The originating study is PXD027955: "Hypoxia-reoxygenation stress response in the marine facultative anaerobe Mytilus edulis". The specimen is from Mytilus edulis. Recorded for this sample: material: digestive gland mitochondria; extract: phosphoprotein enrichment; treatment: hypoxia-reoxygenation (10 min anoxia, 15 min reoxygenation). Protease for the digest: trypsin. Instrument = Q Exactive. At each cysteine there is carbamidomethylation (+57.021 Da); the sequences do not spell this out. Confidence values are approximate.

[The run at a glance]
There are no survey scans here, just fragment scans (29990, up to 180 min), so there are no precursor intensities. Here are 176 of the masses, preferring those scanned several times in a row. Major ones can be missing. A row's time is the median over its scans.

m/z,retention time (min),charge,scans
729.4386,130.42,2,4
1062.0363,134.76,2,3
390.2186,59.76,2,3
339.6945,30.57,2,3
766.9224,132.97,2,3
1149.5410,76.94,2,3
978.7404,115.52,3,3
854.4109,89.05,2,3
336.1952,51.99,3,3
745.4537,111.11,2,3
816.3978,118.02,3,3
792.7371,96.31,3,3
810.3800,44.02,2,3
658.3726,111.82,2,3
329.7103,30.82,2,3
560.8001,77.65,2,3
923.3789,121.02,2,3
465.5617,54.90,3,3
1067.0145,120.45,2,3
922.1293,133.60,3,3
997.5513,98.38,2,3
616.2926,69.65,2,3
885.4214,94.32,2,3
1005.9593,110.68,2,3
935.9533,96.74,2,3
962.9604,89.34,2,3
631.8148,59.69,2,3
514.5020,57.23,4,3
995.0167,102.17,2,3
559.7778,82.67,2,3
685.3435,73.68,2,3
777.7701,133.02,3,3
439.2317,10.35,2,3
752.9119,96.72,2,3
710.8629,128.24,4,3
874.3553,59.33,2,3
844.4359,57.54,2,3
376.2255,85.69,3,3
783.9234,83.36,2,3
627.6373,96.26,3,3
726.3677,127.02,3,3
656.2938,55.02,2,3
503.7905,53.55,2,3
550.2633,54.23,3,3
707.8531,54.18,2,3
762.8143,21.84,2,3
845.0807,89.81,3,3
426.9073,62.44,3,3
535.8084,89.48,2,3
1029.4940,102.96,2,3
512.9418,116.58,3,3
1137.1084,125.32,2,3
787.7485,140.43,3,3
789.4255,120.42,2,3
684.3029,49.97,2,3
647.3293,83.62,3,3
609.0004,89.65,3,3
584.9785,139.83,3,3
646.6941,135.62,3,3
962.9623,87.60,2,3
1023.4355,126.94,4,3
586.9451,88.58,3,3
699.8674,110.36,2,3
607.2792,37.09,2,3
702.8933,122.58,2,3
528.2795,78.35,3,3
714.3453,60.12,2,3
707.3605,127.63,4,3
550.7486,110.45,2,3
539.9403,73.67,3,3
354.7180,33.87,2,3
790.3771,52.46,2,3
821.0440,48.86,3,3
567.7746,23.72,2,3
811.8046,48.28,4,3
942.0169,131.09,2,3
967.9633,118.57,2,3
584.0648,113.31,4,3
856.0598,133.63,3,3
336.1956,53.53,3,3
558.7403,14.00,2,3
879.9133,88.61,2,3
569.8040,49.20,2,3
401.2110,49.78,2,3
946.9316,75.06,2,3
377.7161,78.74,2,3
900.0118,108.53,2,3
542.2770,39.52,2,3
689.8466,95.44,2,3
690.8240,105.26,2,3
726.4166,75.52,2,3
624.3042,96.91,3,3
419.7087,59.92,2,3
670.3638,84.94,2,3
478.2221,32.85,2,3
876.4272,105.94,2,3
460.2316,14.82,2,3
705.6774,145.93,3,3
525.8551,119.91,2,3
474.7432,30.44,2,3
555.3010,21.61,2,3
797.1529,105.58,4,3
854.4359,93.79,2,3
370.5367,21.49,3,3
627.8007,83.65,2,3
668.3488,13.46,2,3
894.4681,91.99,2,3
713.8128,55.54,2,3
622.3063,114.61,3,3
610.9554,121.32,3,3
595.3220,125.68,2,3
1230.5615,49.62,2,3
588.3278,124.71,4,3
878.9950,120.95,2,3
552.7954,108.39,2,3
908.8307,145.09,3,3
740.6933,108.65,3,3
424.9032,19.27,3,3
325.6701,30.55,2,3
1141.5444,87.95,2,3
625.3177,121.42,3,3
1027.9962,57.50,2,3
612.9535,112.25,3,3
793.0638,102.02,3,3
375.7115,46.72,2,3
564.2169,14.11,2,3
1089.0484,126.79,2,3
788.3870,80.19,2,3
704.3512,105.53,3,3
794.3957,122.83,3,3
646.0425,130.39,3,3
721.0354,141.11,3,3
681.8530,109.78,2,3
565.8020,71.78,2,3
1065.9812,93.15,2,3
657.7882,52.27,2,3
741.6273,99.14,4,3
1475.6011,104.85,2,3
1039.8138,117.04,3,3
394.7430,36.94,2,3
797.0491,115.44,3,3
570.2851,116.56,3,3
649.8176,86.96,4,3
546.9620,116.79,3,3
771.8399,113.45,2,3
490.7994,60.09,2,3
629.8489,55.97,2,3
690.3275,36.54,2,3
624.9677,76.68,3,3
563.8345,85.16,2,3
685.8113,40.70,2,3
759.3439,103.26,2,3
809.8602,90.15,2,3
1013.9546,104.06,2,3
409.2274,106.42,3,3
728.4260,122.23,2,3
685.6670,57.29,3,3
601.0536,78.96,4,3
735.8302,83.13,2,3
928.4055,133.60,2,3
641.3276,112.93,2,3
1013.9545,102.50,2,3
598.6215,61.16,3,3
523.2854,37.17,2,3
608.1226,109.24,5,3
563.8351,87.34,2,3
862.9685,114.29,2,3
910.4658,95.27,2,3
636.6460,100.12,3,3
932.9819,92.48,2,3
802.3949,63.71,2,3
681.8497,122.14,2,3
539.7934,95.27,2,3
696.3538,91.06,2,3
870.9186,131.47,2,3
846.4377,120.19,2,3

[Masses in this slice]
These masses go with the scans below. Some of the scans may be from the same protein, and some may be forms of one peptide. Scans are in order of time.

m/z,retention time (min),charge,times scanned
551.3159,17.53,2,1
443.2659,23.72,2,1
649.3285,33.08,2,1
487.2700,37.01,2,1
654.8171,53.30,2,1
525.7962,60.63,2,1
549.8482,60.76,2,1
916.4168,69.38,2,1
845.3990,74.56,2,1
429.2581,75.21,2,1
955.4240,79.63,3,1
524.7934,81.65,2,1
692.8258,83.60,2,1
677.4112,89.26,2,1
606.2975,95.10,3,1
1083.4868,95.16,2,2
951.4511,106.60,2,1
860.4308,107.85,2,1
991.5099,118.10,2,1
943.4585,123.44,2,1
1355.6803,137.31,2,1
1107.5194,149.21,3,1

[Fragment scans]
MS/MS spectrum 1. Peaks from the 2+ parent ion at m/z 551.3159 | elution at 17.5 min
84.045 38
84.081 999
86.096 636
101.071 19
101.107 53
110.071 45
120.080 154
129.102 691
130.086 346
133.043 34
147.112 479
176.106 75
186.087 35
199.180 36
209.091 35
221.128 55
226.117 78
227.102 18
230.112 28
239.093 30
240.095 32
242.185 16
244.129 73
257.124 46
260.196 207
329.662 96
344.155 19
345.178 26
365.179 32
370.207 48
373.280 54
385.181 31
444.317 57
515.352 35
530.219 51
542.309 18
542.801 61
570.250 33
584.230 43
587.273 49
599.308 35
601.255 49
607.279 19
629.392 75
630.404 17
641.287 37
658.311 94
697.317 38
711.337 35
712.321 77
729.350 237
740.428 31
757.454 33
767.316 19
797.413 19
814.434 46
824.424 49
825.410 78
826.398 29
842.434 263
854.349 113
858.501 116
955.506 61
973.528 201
Best hit: KDTQNAALIK, confident, 99%
From: Short-chain collagen C4 (MEDL_18867, A0A8S3R8F5)
Ions assigned: 147.112 y1; 260.196 y2; 373.280 y3; 444.317 y4; 515.352 y5; 629.392 y6; 757.454 y7; 858.501 y8; 973.528 y9; 244.129 b2; 345.178 b3; 587.273 b5; 658.311 b6; 329.662 b6^2; 729.350 b7; 365.179 b7^2; 842.434 b8; 129.102 y1-H2O; 130.086 y1-NH3; 242.185 y2-H2O; 740.428 y7-NH3; 226.117 b2-H2O; 227.102 b2-NH3; 570.250 b5-NH3; 641.287 b6-NH3; 711.337 b7-H2O; 712.321 b7-NH3; 824.424 b8-H2O; 825.410 b8-NH3; 101.107 a1; 814.434 a8; 542.309 precursor-H2O^2; 542.801 precursor-NH3^2; 186.087 int(NA); 230.112 int(TQ); 257.124 int(NAA); 344.155 int(TQN); 370.207 int(NAAL); 385.181 int(QNAA); 84.045 immonium Q-NH3; 84.081 immonium K-NH3; 86.096 immonium L/I; 101.071 immonium Q

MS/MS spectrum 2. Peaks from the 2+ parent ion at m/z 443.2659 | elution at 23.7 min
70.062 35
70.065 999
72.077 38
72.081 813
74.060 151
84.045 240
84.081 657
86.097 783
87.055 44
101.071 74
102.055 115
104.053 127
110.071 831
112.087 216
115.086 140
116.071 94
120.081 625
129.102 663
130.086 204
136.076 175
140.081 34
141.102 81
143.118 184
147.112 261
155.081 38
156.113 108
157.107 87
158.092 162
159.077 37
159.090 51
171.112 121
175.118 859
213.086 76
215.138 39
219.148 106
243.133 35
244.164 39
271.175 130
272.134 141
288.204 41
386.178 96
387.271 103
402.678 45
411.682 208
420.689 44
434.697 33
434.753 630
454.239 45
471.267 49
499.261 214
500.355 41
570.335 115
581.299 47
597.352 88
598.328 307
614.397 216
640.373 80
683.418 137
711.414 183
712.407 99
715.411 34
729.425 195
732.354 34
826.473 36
Best hit: RDNIVLR, confident, 99%
From: HUGT (MEDL_42538, A0A8S3T7P7)
Ions assigned: 175.118 y1; 288.204 y2; 387.271 y3; 500.355 y4; 614.397 y5; 729.425 y6; 272.134 b2; 386.178 b3; 499.261 b4; 598.328 b5; 711.414 b6; 157.107 y1-H2O; 158.092 y1-NH3; 271.175 y2-NH3; 581.299 b5-NH3; 471.267 a4; 570.335 a5; 683.418 a6; 434.753 precursor-NH3^2; 72.081 immonium V; 86.097 immonium L/I; 87.055 immonium N; 112.087 immonium R-NH3

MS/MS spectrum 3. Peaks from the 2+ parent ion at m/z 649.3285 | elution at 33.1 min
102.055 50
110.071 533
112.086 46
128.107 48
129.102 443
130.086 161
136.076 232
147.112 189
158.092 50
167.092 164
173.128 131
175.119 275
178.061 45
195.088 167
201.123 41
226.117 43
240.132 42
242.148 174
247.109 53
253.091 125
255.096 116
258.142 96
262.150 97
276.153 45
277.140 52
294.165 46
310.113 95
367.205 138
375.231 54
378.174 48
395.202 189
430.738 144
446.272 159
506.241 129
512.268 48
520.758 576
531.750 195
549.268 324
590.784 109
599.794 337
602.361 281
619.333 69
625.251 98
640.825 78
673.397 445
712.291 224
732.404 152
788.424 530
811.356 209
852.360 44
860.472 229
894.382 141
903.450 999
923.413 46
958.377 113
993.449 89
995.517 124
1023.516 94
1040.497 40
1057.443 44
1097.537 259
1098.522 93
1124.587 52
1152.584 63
Best hit: VTGHDDAGVALSR, confident, 99%
From: HUGT (MEDL_42538, A0A8S3T7P7)
Ions assigned: 175.119 y1; 262.150 y2; 375.231 y3; 446.272 y4; 602.361 y6; 673.397 y7; 788.424 y8; 903.450 y9; 1040.497 y10; 520.758 y10^2; 1097.537 y11; 549.268 y11^2; 599.794 y12^2; 201.123 b2; 258.142 b3; 395.202 b4; 625.251 b6; 923.413 b10; 158.092 y1-NH3; 590.784 y12-H2O^2; 240.132 b3-H2O; 173.128 a2; 367.205 a4; 167.092 int(GH-CO); 195.088 int(GH); 253.091 int(HD); 310.113 int(GHD); 110.071 immonium H; 112.086 immonium R-NH3

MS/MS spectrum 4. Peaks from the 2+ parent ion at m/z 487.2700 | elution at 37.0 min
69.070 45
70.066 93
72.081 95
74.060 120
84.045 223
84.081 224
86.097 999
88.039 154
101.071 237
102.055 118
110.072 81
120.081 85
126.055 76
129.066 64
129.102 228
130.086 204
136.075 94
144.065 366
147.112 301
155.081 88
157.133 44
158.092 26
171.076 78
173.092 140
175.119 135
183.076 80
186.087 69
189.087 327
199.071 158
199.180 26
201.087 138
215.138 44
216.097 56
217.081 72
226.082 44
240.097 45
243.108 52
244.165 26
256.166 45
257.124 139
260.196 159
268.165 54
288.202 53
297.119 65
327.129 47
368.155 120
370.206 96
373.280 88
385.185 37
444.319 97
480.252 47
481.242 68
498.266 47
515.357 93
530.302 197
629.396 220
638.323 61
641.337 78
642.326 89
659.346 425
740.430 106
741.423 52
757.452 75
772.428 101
Relative to scan 1, the neutral mass is about 128.09 Da lighter. Shared peaks include scan 1's y1, y2, y3, y4, y5, y6 and y7. Shifted by that mass: scan 1's b3 to 217.081 (b2 here).
Best hit: DTQNAALIK, confident, 99%
From: Short-chain collagen C4 (MEDL_18867, A0A8S3R8F5)
Ions assigned: 147.112 y1; 260.196 y2; 373.280 y3; 444.319 y4; 515.357 y5; 629.396 y6; 757.452 y7; 217.081 b2; 129.102 y1-H2O; 130.086 y1-NH3; 740.430 y7-NH3; 199.071 b2-H2O; 327.129 b3-H2O; 88.039 a1; 189.087 a2; 256.166 int(AAL); 257.124 int(NAA); 370.206 int(NAAL); 385.185 int(QNAA); 74.060 immonium T; 84.045 immonium Q-NH3; 84.081 immonium K-NH3; 86.097 immonium L/I; 101.071 immonium Q

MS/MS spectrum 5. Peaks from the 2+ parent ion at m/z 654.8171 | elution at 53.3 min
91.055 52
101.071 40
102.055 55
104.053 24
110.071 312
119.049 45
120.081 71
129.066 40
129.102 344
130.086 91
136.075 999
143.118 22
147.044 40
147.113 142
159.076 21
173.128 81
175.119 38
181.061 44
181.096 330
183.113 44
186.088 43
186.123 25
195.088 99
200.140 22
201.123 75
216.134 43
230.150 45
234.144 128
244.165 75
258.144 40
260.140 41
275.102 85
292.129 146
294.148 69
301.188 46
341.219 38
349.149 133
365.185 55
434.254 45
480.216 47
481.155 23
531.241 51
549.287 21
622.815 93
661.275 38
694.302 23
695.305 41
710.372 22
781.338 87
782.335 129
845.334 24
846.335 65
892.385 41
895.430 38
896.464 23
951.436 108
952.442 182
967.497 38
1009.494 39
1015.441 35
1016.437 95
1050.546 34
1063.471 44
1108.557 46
Best hit: HGM(ox)ATFVDSLSK, confident, 99%
From: prostaglandin-endoperoxide synthase (MEDL_6265, A0A8S3Q8R8)
Ions assigned: 147.113 y1; 234.144 y2; 434.254 y4; 549.287 y5; 896.464 y8; 967.497 y9; 195.088 b2; 661.275 b6; 129.102 y1-H2O; 130.086 y1-NH3; 216.134 y2-H2O; 1050.546 y10-CH4SO; 622.815 precursor-CH4SO^2; 104.053 immonium M; 110.071 immonium H; 120.081 immonium F
Probable co-eluting peptide: YQGISYDDAM(ox)K, charge 2, m/z 653.79; its peaks: 292.129 b2; 294.148 y2; 349.149 b3; 365.185 y3; 845.334 y7; 1015.441 y9

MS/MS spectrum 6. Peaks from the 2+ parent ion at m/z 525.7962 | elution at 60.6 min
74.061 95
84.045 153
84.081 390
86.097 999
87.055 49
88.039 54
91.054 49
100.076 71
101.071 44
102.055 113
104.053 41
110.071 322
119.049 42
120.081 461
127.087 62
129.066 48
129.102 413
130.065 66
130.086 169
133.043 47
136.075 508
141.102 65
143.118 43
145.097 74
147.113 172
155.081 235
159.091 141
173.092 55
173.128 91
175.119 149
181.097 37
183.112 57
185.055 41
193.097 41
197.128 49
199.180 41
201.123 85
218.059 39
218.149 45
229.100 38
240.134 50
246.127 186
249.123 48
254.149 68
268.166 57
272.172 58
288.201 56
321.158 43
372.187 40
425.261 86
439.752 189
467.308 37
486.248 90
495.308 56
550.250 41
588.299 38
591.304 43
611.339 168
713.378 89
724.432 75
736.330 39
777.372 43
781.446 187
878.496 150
Best hit: ATPGLWHLR, confident, 99%
From: HUGT (MEDL_42538, A0A8S3T7P7)
Ions assigned: 175.119 y1; 288.201 y2; 425.261 y3; 611.339 y4; 781.446 y6; 878.496 y7; 439.752 y7^2; 173.092 b2; 155.081 b2-H2O; 145.097 a2; 268.166 int(PGL); 591.304 int(PGLWH); 74.061 immonium T; 86.097 immonium L/I; 110.071 immonium H; 159.091 immonium W

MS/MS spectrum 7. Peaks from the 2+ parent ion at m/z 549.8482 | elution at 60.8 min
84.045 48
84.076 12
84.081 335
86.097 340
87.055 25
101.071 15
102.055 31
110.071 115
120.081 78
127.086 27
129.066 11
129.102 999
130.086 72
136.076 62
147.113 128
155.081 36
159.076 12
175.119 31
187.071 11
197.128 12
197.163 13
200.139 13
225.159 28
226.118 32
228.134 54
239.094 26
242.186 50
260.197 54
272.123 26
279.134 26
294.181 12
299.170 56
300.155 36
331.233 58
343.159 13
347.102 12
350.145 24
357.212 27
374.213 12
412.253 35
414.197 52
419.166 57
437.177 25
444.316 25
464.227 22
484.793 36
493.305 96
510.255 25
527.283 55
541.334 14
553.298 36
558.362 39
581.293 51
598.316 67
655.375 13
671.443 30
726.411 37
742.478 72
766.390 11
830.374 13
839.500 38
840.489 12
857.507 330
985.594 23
Best hit: LKDALNLAIK, confident, 99%
From: Proteasome subunit alpha type (MEDL_8808, A0A8S3QEN5)
Ions assigned: 147.113 y1; 260.197 y2; 331.233 y3; 444.316 y4; 558.362 y5; 671.443 y6; 742.478 y7; 857.507 y8; 985.594 y9; 493.305 y9^2; 242.186 b2; 357.212 b3; 541.334 b5; 655.375 b6; 839.500 b8; 129.102 y1-H2O; 130.086 y1-NH3; 484.793 y9-NH3^2; 225.159 b2-NH3; 299.170 int(ALN); 300.155 int(DAL); 412.253 int(ALNL); 414.197 int(DALN); 84.081 immonium K-NH3; 86.097 immonium L/I; 87.055 immonium N

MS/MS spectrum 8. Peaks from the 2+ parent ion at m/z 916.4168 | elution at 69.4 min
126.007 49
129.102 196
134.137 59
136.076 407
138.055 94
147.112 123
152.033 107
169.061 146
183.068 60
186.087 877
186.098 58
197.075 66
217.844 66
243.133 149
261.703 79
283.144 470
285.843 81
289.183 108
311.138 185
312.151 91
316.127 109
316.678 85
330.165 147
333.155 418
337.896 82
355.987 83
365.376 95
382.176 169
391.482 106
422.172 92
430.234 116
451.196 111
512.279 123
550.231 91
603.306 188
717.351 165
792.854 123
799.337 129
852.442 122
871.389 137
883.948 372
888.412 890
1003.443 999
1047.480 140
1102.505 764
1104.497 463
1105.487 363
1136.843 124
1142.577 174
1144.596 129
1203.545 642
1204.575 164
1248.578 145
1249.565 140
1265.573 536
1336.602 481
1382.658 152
Best hit: GQFYAYVDGNNGQEAAK, confident, 99%
From: Uncharacterized protein (MEDL_60639, A0A8S3UTK3)
Ions assigned: 147.112 y1; 289.183 y3; 603.306 y6; 717.351 y7; 888.412 y9; 1003.443 y10; 1102.505 y11; 1265.573 y12; 1336.602 y13; 186.087 b2; 333.155 b3; 129.102 y1-H2O; 871.389 y9-NH3; 169.061 b2-NH3; 316.127 b3-NH3; 550.231 b5-NH3; 283.144 int(FY-CO); 311.138 int(FY); 382.176 int(FYA); 136.076 immonium Y

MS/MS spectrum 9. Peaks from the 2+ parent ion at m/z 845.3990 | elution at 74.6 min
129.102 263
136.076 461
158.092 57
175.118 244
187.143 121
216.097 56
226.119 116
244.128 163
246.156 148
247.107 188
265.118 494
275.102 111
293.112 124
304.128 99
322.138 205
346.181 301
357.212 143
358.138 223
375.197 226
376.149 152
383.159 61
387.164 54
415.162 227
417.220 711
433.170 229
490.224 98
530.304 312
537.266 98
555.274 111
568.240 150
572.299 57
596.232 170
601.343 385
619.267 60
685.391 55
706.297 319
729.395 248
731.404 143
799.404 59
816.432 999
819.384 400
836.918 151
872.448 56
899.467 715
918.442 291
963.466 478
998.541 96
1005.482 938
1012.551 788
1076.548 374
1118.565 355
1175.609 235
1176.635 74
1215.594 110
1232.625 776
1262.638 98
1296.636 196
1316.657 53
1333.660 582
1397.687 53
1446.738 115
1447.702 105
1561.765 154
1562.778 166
Best hit: EYTGYLM(ox)SQAIAGNR, confident, 99%
From: Short-chain collagen C4 (MEDL_18867, A0A8S3R8F5)
Ions assigned: 175.118 y1; 346.181 y3; 417.220 y4; 530.304 y5; 601.343 y6; 729.395 y7; 816.432 y8; 963.466 y9; 1076.548 y10; 1296.636 y12; 1397.687 y13; 293.112 b2; 158.092 y1-NH3; 799.404 y8-NH3; 899.467 y9-CH4SO; 1012.551 y10-CH4SO; 1175.609 y11-CH4SO; 275.102 b2-H2O; 376.149 b3-H2O; 433.170 b4-H2O; 596.232 b5-H2O; 265.118 a2; 304.128 int(YTG-H2O); 322.138 int(YTG); 136.076 immonium Y

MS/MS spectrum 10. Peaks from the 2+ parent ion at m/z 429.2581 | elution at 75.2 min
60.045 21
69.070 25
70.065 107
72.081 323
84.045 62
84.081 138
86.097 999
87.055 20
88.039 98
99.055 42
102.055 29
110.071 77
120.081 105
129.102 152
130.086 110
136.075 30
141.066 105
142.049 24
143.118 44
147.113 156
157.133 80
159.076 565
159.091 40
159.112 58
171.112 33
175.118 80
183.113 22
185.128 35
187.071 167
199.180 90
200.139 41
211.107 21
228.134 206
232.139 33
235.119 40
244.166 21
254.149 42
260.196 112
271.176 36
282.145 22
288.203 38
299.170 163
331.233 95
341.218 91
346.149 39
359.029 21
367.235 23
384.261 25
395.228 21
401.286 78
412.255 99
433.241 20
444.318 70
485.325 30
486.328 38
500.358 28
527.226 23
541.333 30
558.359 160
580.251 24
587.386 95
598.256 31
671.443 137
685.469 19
Compared with scan 7, the neutral mass is about 241.18 Da lighter. Shared peaks include scan 7's y1, y2, y3, y4, y5 and y6.
Best hit: DALNLAIK, confident, 99%
From: Proteasome subunit alpha type (MEDL_8808, A0A8S3QEN5)
Ions assigned: 147.113 y1; 260.196 y2; 331.233 y3; 444.318 y4; 558.359 y5; 671.443 y6; 187.071 b2; 129.102 y1-H2O; 130.086 y1-NH3; 541.333 y5-NH3; 282.145 b3-H2O; 88.039 a1; 159.076 a2; 157.133 int(AL-CO); 185.128 int(AL); 200.139 int(LN-CO); 228.134 int(LN); 299.170 int(ALN); 341.218 int(LNL); 412.255 int(ALNL); 84.081 immonium K-NH3; 86.097 immonium L/I; 87.055 immonium N

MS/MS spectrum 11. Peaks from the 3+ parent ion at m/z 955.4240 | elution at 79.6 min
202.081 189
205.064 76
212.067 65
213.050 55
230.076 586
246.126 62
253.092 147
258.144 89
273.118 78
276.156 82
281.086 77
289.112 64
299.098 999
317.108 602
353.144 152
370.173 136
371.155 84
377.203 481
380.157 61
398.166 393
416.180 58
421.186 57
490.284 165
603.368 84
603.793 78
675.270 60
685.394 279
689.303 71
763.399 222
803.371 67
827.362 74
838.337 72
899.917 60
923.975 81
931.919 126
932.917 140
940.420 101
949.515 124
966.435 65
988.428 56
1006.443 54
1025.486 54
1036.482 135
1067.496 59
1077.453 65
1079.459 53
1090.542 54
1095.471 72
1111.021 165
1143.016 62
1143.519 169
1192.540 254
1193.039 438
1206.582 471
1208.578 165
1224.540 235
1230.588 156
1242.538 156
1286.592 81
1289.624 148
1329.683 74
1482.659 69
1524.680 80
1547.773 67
Best hit: DNSVYSTSFHDKEM(ox)PCSVCLITEK picked at isotope +1, confident, 99%
From: Short-chain collagen C4 (MEDL_18867, A0A8S3R8F5)
Ions assigned: 276.156 y2; 377.203 y3; 490.284 y4; 603.368 y5; 763.399 y6; 949.515 y8; 1206.582 y10; 603.793 y10^2; 1482.659 y12; 931.919 y15^2; 1143.016 y19^2; 1224.540 y20^2; 230.076 b2; 317.108 b3; 416.180 b4; 258.144 y2-H2O; 1289.624 y11-CH4SO; 1111.021 y19-CH4SO^2; 1192.540 y20-CH4SO^2; 212.067 b2-H2O; 213.050 b2-NH3; 299.098 b3-H2O; 398.166 b4-H2O; 202.081 a2; 289.112 a3; 253.092 int(HD); 1143.519 y19^2 iso1; 1193.039 y20-CH4SO^2 iso1

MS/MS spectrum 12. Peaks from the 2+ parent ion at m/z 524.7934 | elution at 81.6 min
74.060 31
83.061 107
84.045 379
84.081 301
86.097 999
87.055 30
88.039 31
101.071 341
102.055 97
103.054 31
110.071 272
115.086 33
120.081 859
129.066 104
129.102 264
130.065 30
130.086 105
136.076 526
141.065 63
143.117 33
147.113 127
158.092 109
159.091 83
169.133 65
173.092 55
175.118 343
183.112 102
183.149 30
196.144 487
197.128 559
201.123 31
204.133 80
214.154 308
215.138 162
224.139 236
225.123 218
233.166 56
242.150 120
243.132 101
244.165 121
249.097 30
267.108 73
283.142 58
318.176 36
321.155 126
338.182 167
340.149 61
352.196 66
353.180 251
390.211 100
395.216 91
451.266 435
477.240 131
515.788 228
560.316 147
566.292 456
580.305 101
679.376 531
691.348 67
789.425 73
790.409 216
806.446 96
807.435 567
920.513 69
Best hit: QLQLDLYR, confident, 99%
From: C1QL (MEDL_53441, A0A8S3UFZ3)
Ions assigned: 175.118 y1; 338.182 y2; 451.266 y3; 566.292 y4; 679.376 y5; 807.435 y6; 920.513 y7; 242.150 b2; 158.092 y1-NH3; 321.155 y2-NH3; 789.425 y6-H2O; 790.409 y6-NH3; 395.216 y6-H2O^2; 224.139 b2-H2O; 225.123 b2-NH3; 352.196 b3-H2O; 353.180 b3-NH3; 580.305 b5-H2O; 101.071 a1; 214.154 a2; 515.788 precursor-H2O^2; 84.045 immonium Q-NH3; 86.097 immonium L/I; 88.039 immonium D; 136.076 immonium Y

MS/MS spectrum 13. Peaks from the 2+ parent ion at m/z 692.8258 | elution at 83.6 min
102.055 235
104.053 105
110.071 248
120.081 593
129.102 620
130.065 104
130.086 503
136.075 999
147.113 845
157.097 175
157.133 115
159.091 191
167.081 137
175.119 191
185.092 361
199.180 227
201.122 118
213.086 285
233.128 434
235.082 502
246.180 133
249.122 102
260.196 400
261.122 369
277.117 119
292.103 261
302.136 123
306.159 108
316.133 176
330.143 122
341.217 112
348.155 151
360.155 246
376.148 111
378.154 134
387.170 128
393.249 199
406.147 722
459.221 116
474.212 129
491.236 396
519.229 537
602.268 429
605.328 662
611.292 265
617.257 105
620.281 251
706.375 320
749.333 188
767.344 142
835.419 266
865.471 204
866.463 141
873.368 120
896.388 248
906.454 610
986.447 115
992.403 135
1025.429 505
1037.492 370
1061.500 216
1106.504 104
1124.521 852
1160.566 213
Best hit: YPSMAETPDFVK, confident, 99%
From: Uncharacterized protein (MEDL_57897, A0A8S3UKT8)
Ions assigned: 147.113 y1; 246.180 y2; 393.249 y3; 605.328 y5; 706.375 y6; 835.419 y7; 906.454 y8; 1037.492 y9; 1124.521 y10; 611.292 y11^2; 261.122 b2; 348.155 b3; 992.403 b9; 129.102 y1-H2O; 130.086 y1-NH3; 330.143 b3-H2O; 233.128 a2; 157.097 int(PS-CO); 167.081 int(PS-H2O); 185.092 int(PS); 213.086 int(PD); 302.136 int(AET); 316.133 int(PSM); 360.155 int(PDF); 387.170 int(PSMA); 459.221 int(PDFV); 617.257 int(PSMAET); 102.055 immonium E; 104.053 immonium M; 120.081 immonium F; 136.075 immonium Y

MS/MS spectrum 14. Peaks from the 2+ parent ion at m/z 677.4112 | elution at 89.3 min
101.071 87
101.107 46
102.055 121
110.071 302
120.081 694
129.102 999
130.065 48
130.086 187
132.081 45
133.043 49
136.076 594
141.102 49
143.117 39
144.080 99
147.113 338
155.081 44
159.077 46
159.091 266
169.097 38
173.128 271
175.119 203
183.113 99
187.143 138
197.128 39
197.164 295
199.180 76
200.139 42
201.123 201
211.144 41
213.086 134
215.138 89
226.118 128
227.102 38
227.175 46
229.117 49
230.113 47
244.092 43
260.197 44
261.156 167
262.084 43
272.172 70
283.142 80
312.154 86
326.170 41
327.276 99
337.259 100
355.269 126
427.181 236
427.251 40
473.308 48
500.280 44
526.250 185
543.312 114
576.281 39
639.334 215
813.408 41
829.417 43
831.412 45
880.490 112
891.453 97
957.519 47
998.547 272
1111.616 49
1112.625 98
Best hit: KILPDVDVLVNK picked at isotope +1, leaning, 80%; or none of these, doubtful, 20%
From: prostaglandin-endoperoxide synthase (MEDL_6265, A0A8S3Q8R8), if the peptide is right
Ions assigned: 147.113 y1; 261.156 y2; 473.308 y4; 998.547 y9; 355.269 b3; 129.102 y1-H2O; 130.086 y1-NH3; 337.259 b3-H2O; 101.107 a1; 327.276 a3

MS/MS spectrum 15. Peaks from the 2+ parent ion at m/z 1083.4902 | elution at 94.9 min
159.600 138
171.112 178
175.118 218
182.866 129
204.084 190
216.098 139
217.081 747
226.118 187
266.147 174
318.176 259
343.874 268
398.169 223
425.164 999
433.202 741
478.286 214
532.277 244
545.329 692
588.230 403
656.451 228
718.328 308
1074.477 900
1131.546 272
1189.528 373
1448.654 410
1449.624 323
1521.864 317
Best hit: QPSEYICVDENLDAVDGNK, fairly confident, 90%
From: Short-chain collagen C4 (MEDL_18867, A0A8S3R8F5)
Ions assigned: 318.176 y3; 433.202 y4; 532.277 y5; 1189.528 y11; 226.118 b2; 425.164 b4-NH3; 588.230 b5-NH3; 1074.477 precursor-H2O^2; 171.112 int(AV); 217.081 int(SE)

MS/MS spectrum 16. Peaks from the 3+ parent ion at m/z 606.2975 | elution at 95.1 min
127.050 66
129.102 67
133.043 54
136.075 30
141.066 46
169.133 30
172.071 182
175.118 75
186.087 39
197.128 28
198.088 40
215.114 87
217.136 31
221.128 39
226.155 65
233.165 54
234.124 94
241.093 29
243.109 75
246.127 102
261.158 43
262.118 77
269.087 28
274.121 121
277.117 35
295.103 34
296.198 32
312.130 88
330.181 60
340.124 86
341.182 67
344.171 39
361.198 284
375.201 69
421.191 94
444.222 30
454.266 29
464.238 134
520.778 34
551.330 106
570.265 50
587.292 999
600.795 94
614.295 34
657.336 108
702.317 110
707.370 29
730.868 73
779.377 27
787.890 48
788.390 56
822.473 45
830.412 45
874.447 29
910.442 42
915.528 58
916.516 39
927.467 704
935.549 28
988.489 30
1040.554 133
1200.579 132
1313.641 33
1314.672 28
Best hit: GGGANFLCLPKDPEWR, confident, 99%
From: Short-chain collagen C4 (MEDL_18867, A0A8S3R8F5)
Ions assigned: 175.118 y1; 361.198 y2; 587.292 y4; 702.317 y5; 830.412 y6; 927.467 y7; 464.238 y7^2; 1040.554 y8; 520.778 y8^2; 1200.579 y9; 600.795 y9^2; 657.336 y10^2; 730.868 y11^2; 787.890 y12^2; 172.071 b3; 243.109 b4; 344.171 y2-NH3; 570.265 y4-NH3; 910.442 y7-NH3; 779.377 y12-NH3^2; 340.124 b5-NH3; 215.114 a4; 186.087 int(AN); 226.155 int(PK); 233.165 int(FL-CO); 234.124 int(NF-CO); 246.127 int(LC-CO); 261.158 int(FL); 262.118 int(NF); 274.121 int(LC); 341.182 int(PKD); 375.201 int(NFL); 421.191 int(FLC); 454.266 int(LPKD); 133.043 immonium C(cam); 788.390 y12^2 iso1

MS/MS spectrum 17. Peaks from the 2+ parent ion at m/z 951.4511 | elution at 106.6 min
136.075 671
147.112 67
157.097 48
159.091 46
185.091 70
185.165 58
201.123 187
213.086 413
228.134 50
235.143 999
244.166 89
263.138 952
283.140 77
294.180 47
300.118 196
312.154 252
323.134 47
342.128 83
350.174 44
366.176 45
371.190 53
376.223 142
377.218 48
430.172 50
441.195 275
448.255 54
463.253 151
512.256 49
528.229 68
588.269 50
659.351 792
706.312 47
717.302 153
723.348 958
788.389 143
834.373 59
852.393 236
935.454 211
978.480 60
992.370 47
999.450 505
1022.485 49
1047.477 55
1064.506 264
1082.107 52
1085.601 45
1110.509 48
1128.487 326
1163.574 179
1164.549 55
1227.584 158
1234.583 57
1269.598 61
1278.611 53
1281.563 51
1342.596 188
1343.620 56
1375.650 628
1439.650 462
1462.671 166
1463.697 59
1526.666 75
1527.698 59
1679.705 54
Best hit: YVLSPDVEFEPNAM(ox)FK, confident, 99%
From: HUGT (MEDL_42538, A0A8S3T7P7)
Ions assigned: 147.112 y1; 294.180 y2; 512.256 y4; 723.348 y6; 852.393 y7; 999.450 y8; 1342.596 y11; 1439.650 y12; 1526.666 y13; 263.138 b2; 376.223 b3; 463.253 b4; 377.218 y3-CH4SO; 448.255 y4-CH4SO; 659.351 y6-CH4SO; 788.389 y7-CH4SO; 834.373 y7-H2O; 935.454 y8-CH4SO; 1064.506 y9-CH4SO; 1163.574 y10-CH4SO; 1375.650 y12-CH4SO; 235.143 a2; 157.097 int(SP-CO); 185.091 int(SP); 201.123 int(LS); 213.086 int(PD); 283.140 int(PNA); 300.118 int(SPD); 312.154 int(PDV); 430.172 int(PNAM(ox)); 441.195 int(PDVE); 588.269 int(PDVEF); 136.075 immonium Y

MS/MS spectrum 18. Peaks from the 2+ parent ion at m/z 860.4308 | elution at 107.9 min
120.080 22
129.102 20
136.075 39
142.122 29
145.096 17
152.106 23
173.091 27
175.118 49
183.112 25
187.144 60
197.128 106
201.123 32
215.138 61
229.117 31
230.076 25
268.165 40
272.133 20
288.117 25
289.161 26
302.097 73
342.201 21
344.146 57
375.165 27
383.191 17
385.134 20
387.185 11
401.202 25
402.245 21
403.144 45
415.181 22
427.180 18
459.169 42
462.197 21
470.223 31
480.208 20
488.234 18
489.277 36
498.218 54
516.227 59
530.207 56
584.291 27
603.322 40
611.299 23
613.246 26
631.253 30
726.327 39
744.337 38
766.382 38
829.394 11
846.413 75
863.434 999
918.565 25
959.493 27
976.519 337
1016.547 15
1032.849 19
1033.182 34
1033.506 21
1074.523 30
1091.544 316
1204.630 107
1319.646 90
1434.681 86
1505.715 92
Best hit: LTADDLDLPYNSLNR, confident, 99%
From: Uncharacterized protein (MEDL_60639, A0A8S3UTK3)
Ions assigned: 175.118 y1; 289.161 y2; 402.245 y3; 489.277 y4; 603.322 y5; 766.382 y6; 863.434 y7; 976.519 y8; 1091.544 y9; 1204.630 y10; 1319.646 y11; 1434.681 y12; 1505.715 y13; 215.138 b2; 401.202 b4; 516.227 b5; 744.337 b7; 272.133 y2-NH3; 846.413 y7-NH3; 959.493 y8-NH3; 1074.523 y9-NH3; 197.128 b2-H2O; 268.165 b3-H2O; 383.191 b4-H2O; 498.218 b5-H2O; 611.299 b6-H2O; 726.327 b7-H2O; 187.144 a2; 488.234 a5; 145.096 int(TA-CO); 173.091 int(TA); 183.112 int(SL-H2O); 201.123 int(SL); 229.117 int(DL); 288.117 int(TAD); 302.097 int(ADD); 342.201 int(LDL); 344.146 int(DDL); 375.165 int(PYN); 403.144 int(TADD); 415.181 int(ADDL); 459.169 int(DDLD); 462.197 int(PYNS); 136.075 immonium Y

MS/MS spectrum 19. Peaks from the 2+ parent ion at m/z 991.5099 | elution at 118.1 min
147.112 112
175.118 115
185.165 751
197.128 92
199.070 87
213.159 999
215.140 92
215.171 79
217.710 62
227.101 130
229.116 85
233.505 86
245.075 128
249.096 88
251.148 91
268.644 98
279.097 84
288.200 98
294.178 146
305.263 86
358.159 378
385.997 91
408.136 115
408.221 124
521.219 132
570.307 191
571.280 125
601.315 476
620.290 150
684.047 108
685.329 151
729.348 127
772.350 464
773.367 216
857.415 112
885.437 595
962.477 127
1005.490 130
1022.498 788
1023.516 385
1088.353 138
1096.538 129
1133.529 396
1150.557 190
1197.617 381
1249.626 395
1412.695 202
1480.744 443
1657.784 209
Best hit: IVIEDYVQHLSNYNFK, confident, 99%
From: prostaglandin-endoperoxide synthase (MEDL_6265, A0A8S3Q8R8)
Ions assigned: 147.112 y1; 294.178 y2; 408.221 y3; 571.280 y4; 685.329 y5; 772.350 y6; 885.437 y7; 1022.498 y8; 1150.557 y9; 1249.626 y10; 1412.695 y11; 213.159 b2; 570.307 b5; 1005.490 y8-NH3; 1133.529 y9-NH3; 185.165 a2; 245.075 int(ED); 251.148 int(HL); 279.097 int(DY); 358.159 int(IED); 408.136 int(EDY); 521.219 int(IEDY)

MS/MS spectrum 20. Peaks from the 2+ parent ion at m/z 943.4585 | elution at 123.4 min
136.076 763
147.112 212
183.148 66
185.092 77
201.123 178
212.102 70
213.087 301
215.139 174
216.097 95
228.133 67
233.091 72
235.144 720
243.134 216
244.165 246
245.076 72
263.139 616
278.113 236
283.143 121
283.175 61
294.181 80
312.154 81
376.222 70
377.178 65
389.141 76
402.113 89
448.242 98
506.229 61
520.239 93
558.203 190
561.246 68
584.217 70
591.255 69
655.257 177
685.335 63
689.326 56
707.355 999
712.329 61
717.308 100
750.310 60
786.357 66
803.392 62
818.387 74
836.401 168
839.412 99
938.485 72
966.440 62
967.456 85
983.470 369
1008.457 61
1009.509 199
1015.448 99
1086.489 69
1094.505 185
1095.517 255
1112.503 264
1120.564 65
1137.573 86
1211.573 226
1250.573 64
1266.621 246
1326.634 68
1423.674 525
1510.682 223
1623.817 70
Relative to scan 17, the neutral mass is about 15.99 Da lighter. Recurring here: that scan's b2, b3, y1 and y2. Shifted by that mass: scan 17's y6 to 707.355, y7 to 836.401, y8 to 983.470, y12 to 1423.674, y13 to 1510.682.
Best hit: YVLSPDVEFEPNAMFK, confident, 99%
From: HUGT (MEDL_42538, A0A8S3T7P7)
Ions assigned: 147.112 y1; 294.181 y2; 707.355 y6; 836.401 y7; 983.470 y8; 1112.503 y9; 1211.573 y10; 1423.674 y12; 712.329 y12^2; 1510.682 y13; 263.139 b2; 376.222 b3; 818.387 y7-H2O; 966.440 y8-NH3; 1094.505 y9-H2O; 803.392 y14-H2O^2; 235.144 a2; 185.092 int(SP); 201.123 int(LS); 212.102 int(PN); 213.087 int(PD); 312.154 int(PDV); 561.246 int(PNAMF); 717.308 int(PDVEFE); 136.076 immonium Y

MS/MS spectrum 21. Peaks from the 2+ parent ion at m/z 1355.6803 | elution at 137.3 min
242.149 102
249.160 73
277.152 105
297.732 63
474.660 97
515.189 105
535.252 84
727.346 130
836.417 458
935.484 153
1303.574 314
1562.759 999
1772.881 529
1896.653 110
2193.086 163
Best hit: YLLQYQEPIPCEQLVSTLCDIK, fairly confident, 90%
From: Proteasome subunit alpha type (MEDL_8808, A0A8S3QEN5)
Ions assigned: 535.252 y4; 836.417 y7; 935.484 y8; 1562.759 y13; 1772.881 y15; 2193.086 y18; 277.152 b2; 249.160 a2; 242.149 int(LQ); 515.189 int(PCEQ); 727.346 int(PCEQLV)

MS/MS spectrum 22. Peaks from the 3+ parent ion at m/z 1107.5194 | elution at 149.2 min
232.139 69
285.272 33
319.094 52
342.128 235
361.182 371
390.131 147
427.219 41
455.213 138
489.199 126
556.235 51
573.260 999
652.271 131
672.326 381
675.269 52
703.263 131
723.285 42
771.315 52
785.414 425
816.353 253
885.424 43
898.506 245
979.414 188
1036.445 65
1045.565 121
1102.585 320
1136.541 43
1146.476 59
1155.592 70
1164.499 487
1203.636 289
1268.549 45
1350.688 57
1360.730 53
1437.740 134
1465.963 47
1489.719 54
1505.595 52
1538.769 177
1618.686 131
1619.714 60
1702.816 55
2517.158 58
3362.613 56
Best hit: AHTDDYLYGQPDEIYTSFTGFLLVPDEGR picked at isotope +1, confident, 99%
From: C1QL (MEDL_53441, A0A8S3UFZ3)
Ions assigned: 232.139 y2; 361.182 y3; 573.260 y5; 672.326 y6; 785.414 y7; 898.506 y8; 1045.565 y9; 1102.585 y10; 1203.636 y11; 1350.688 y12; 1437.740 y13; 1538.769 y14; 703.263 b6; 816.353 b7; 979.414 b8; 1036.445 b9; 1164.499 b10; 1505.595 b13; 1618.686 b14; 556.235 y5-NH3; 1146.476 b10-H2O; 2517.158 b22-H2O; 675.269 a6; 342.128 int(PDE); 455.213 int(PDEI)

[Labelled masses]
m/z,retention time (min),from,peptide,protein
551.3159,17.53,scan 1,KDTQNAALIK,Short-chain collagen C4 (A0A8S3R8F5)
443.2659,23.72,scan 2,RDNIVLR,HUGT (A0A8S3T7P7)
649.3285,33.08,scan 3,VTGHDDAGVALSR,HUGT (A0A8S3T7P7)
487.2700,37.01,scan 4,DTQNAALIK,Short-chain collagen C4 (A0A8S3R8F5)
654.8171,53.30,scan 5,HGM(ox)ATFVDSLSK,prostaglandin-endoperoxide synthase (A0A8S3Q8R8)
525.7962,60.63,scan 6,ATPGLWHLR,HUGT (A0A8S3T7P7)
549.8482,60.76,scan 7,LKDALNLAIK,Proteasome subunit alpha type (A0A8S3QEN5)
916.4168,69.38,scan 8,GQFYAYVDGNNGQEAAK,Uncharacterized protein (A0A8S3UTK3)
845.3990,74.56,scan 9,EYTGYLM(ox)SQAIAGNR,Short-chain collagen C4 (A0A8S3R8F5)
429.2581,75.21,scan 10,DALNLAIK,Proteasome subunit alpha type (A0A8S3QEN5)
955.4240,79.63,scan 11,DNSVYSTSFHDKEM(ox)PCSVCLITEK picked at isotope +1,Short-chain collagen C4 (A0A8S3R8F5)
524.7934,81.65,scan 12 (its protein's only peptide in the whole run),QLQLDLYR,C1QL (A0A8S3UFZ3) (rests on one peptide)
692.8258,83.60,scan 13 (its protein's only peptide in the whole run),YPSMAETPDFVK,Uncharacterized protein (A0A8S3UKT8) (rests on one peptide)
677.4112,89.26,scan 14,KILPDVDVLVNK picked at isotope +1 (uncertain),"prostaglandin-endoperoxide synthase (A0A8S3Q8R8), if the peptide is right"
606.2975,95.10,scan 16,GGGANFLCLPKDPEWR,Short-chain collagen C4 (A0A8S3R8F5)
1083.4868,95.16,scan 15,QPSEYICVDENLDAVDGNK,Short-chain collagen C4 (A0A8S3R8F5)
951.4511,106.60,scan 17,YVLSPDVEFEPNAM(ox)FK,HUGT (A0A8S3T7P7)
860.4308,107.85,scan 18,LTADDLDLPYNSLNR,Uncharacterized protein (A0A8S3UTK3)
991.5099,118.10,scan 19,IVIEDYVQHLSNYNFK,prostaglandin-endoperoxide synthase (A0A8S3Q8R8)
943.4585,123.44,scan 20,YVLSPDVEFEPNAMFK,HUGT (A0A8S3T7P7)
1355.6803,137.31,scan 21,YLLQYQEPIPCEQLVSTLCDIK,Proteasome subunit alpha type (A0A8S3QEN5)
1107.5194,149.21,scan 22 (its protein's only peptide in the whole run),AHTDDYLYGQPDEIYTSFTGFLLVPDEGR picked at isotope +1,C1QL (A0A8S3UFZ3) (rests on one peptide)

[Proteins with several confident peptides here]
- Scans 1, 4, 9, 11, 15 and 16: 6 peptides of Short-chain collagen C4 (MEDL_18867, A0A8S3R8F5). These scans cover residues 49-58, 174-189, 211-234 and 253-286 of its 322 residues.
- Scans 2, 3, 6, 17 and 20: 4 peptides of HUGT (MEDL_42538, A0A8S3T7P7). These scans cover residues 496-508, 700-706, 986-1001 and 1104-1112 of its 1215 residues.
- Scans 5 and 19: 2 peptides of prostaglandin-endoperoxide synthase (MEDL_6265, A0A8S3Q8R8). These scans cover residues 329-344 and 403-414 of its 585 residues. Scan 14 may belong here too.
- Scans 7, 10 and 21: 3 peptides of Proteasome subunit alpha type (MEDL_8808, A0A8S3QEN5). These scans cover residues 97-118 and 186-195 of its 255 residues.
- Scans 8 and 18: 2 peptides of Uncharacterized protein (MEDL_60639, A0A8S3UTK3). These scans cover residues 201-215 and 327-343 of its 432 residues.
- Scans 12 and 22: 2 peptides of C1QL (MEDL_53441, A0A8S3UFZ3). These scans cover residues 139-146 and 183-211 of its 223 residues.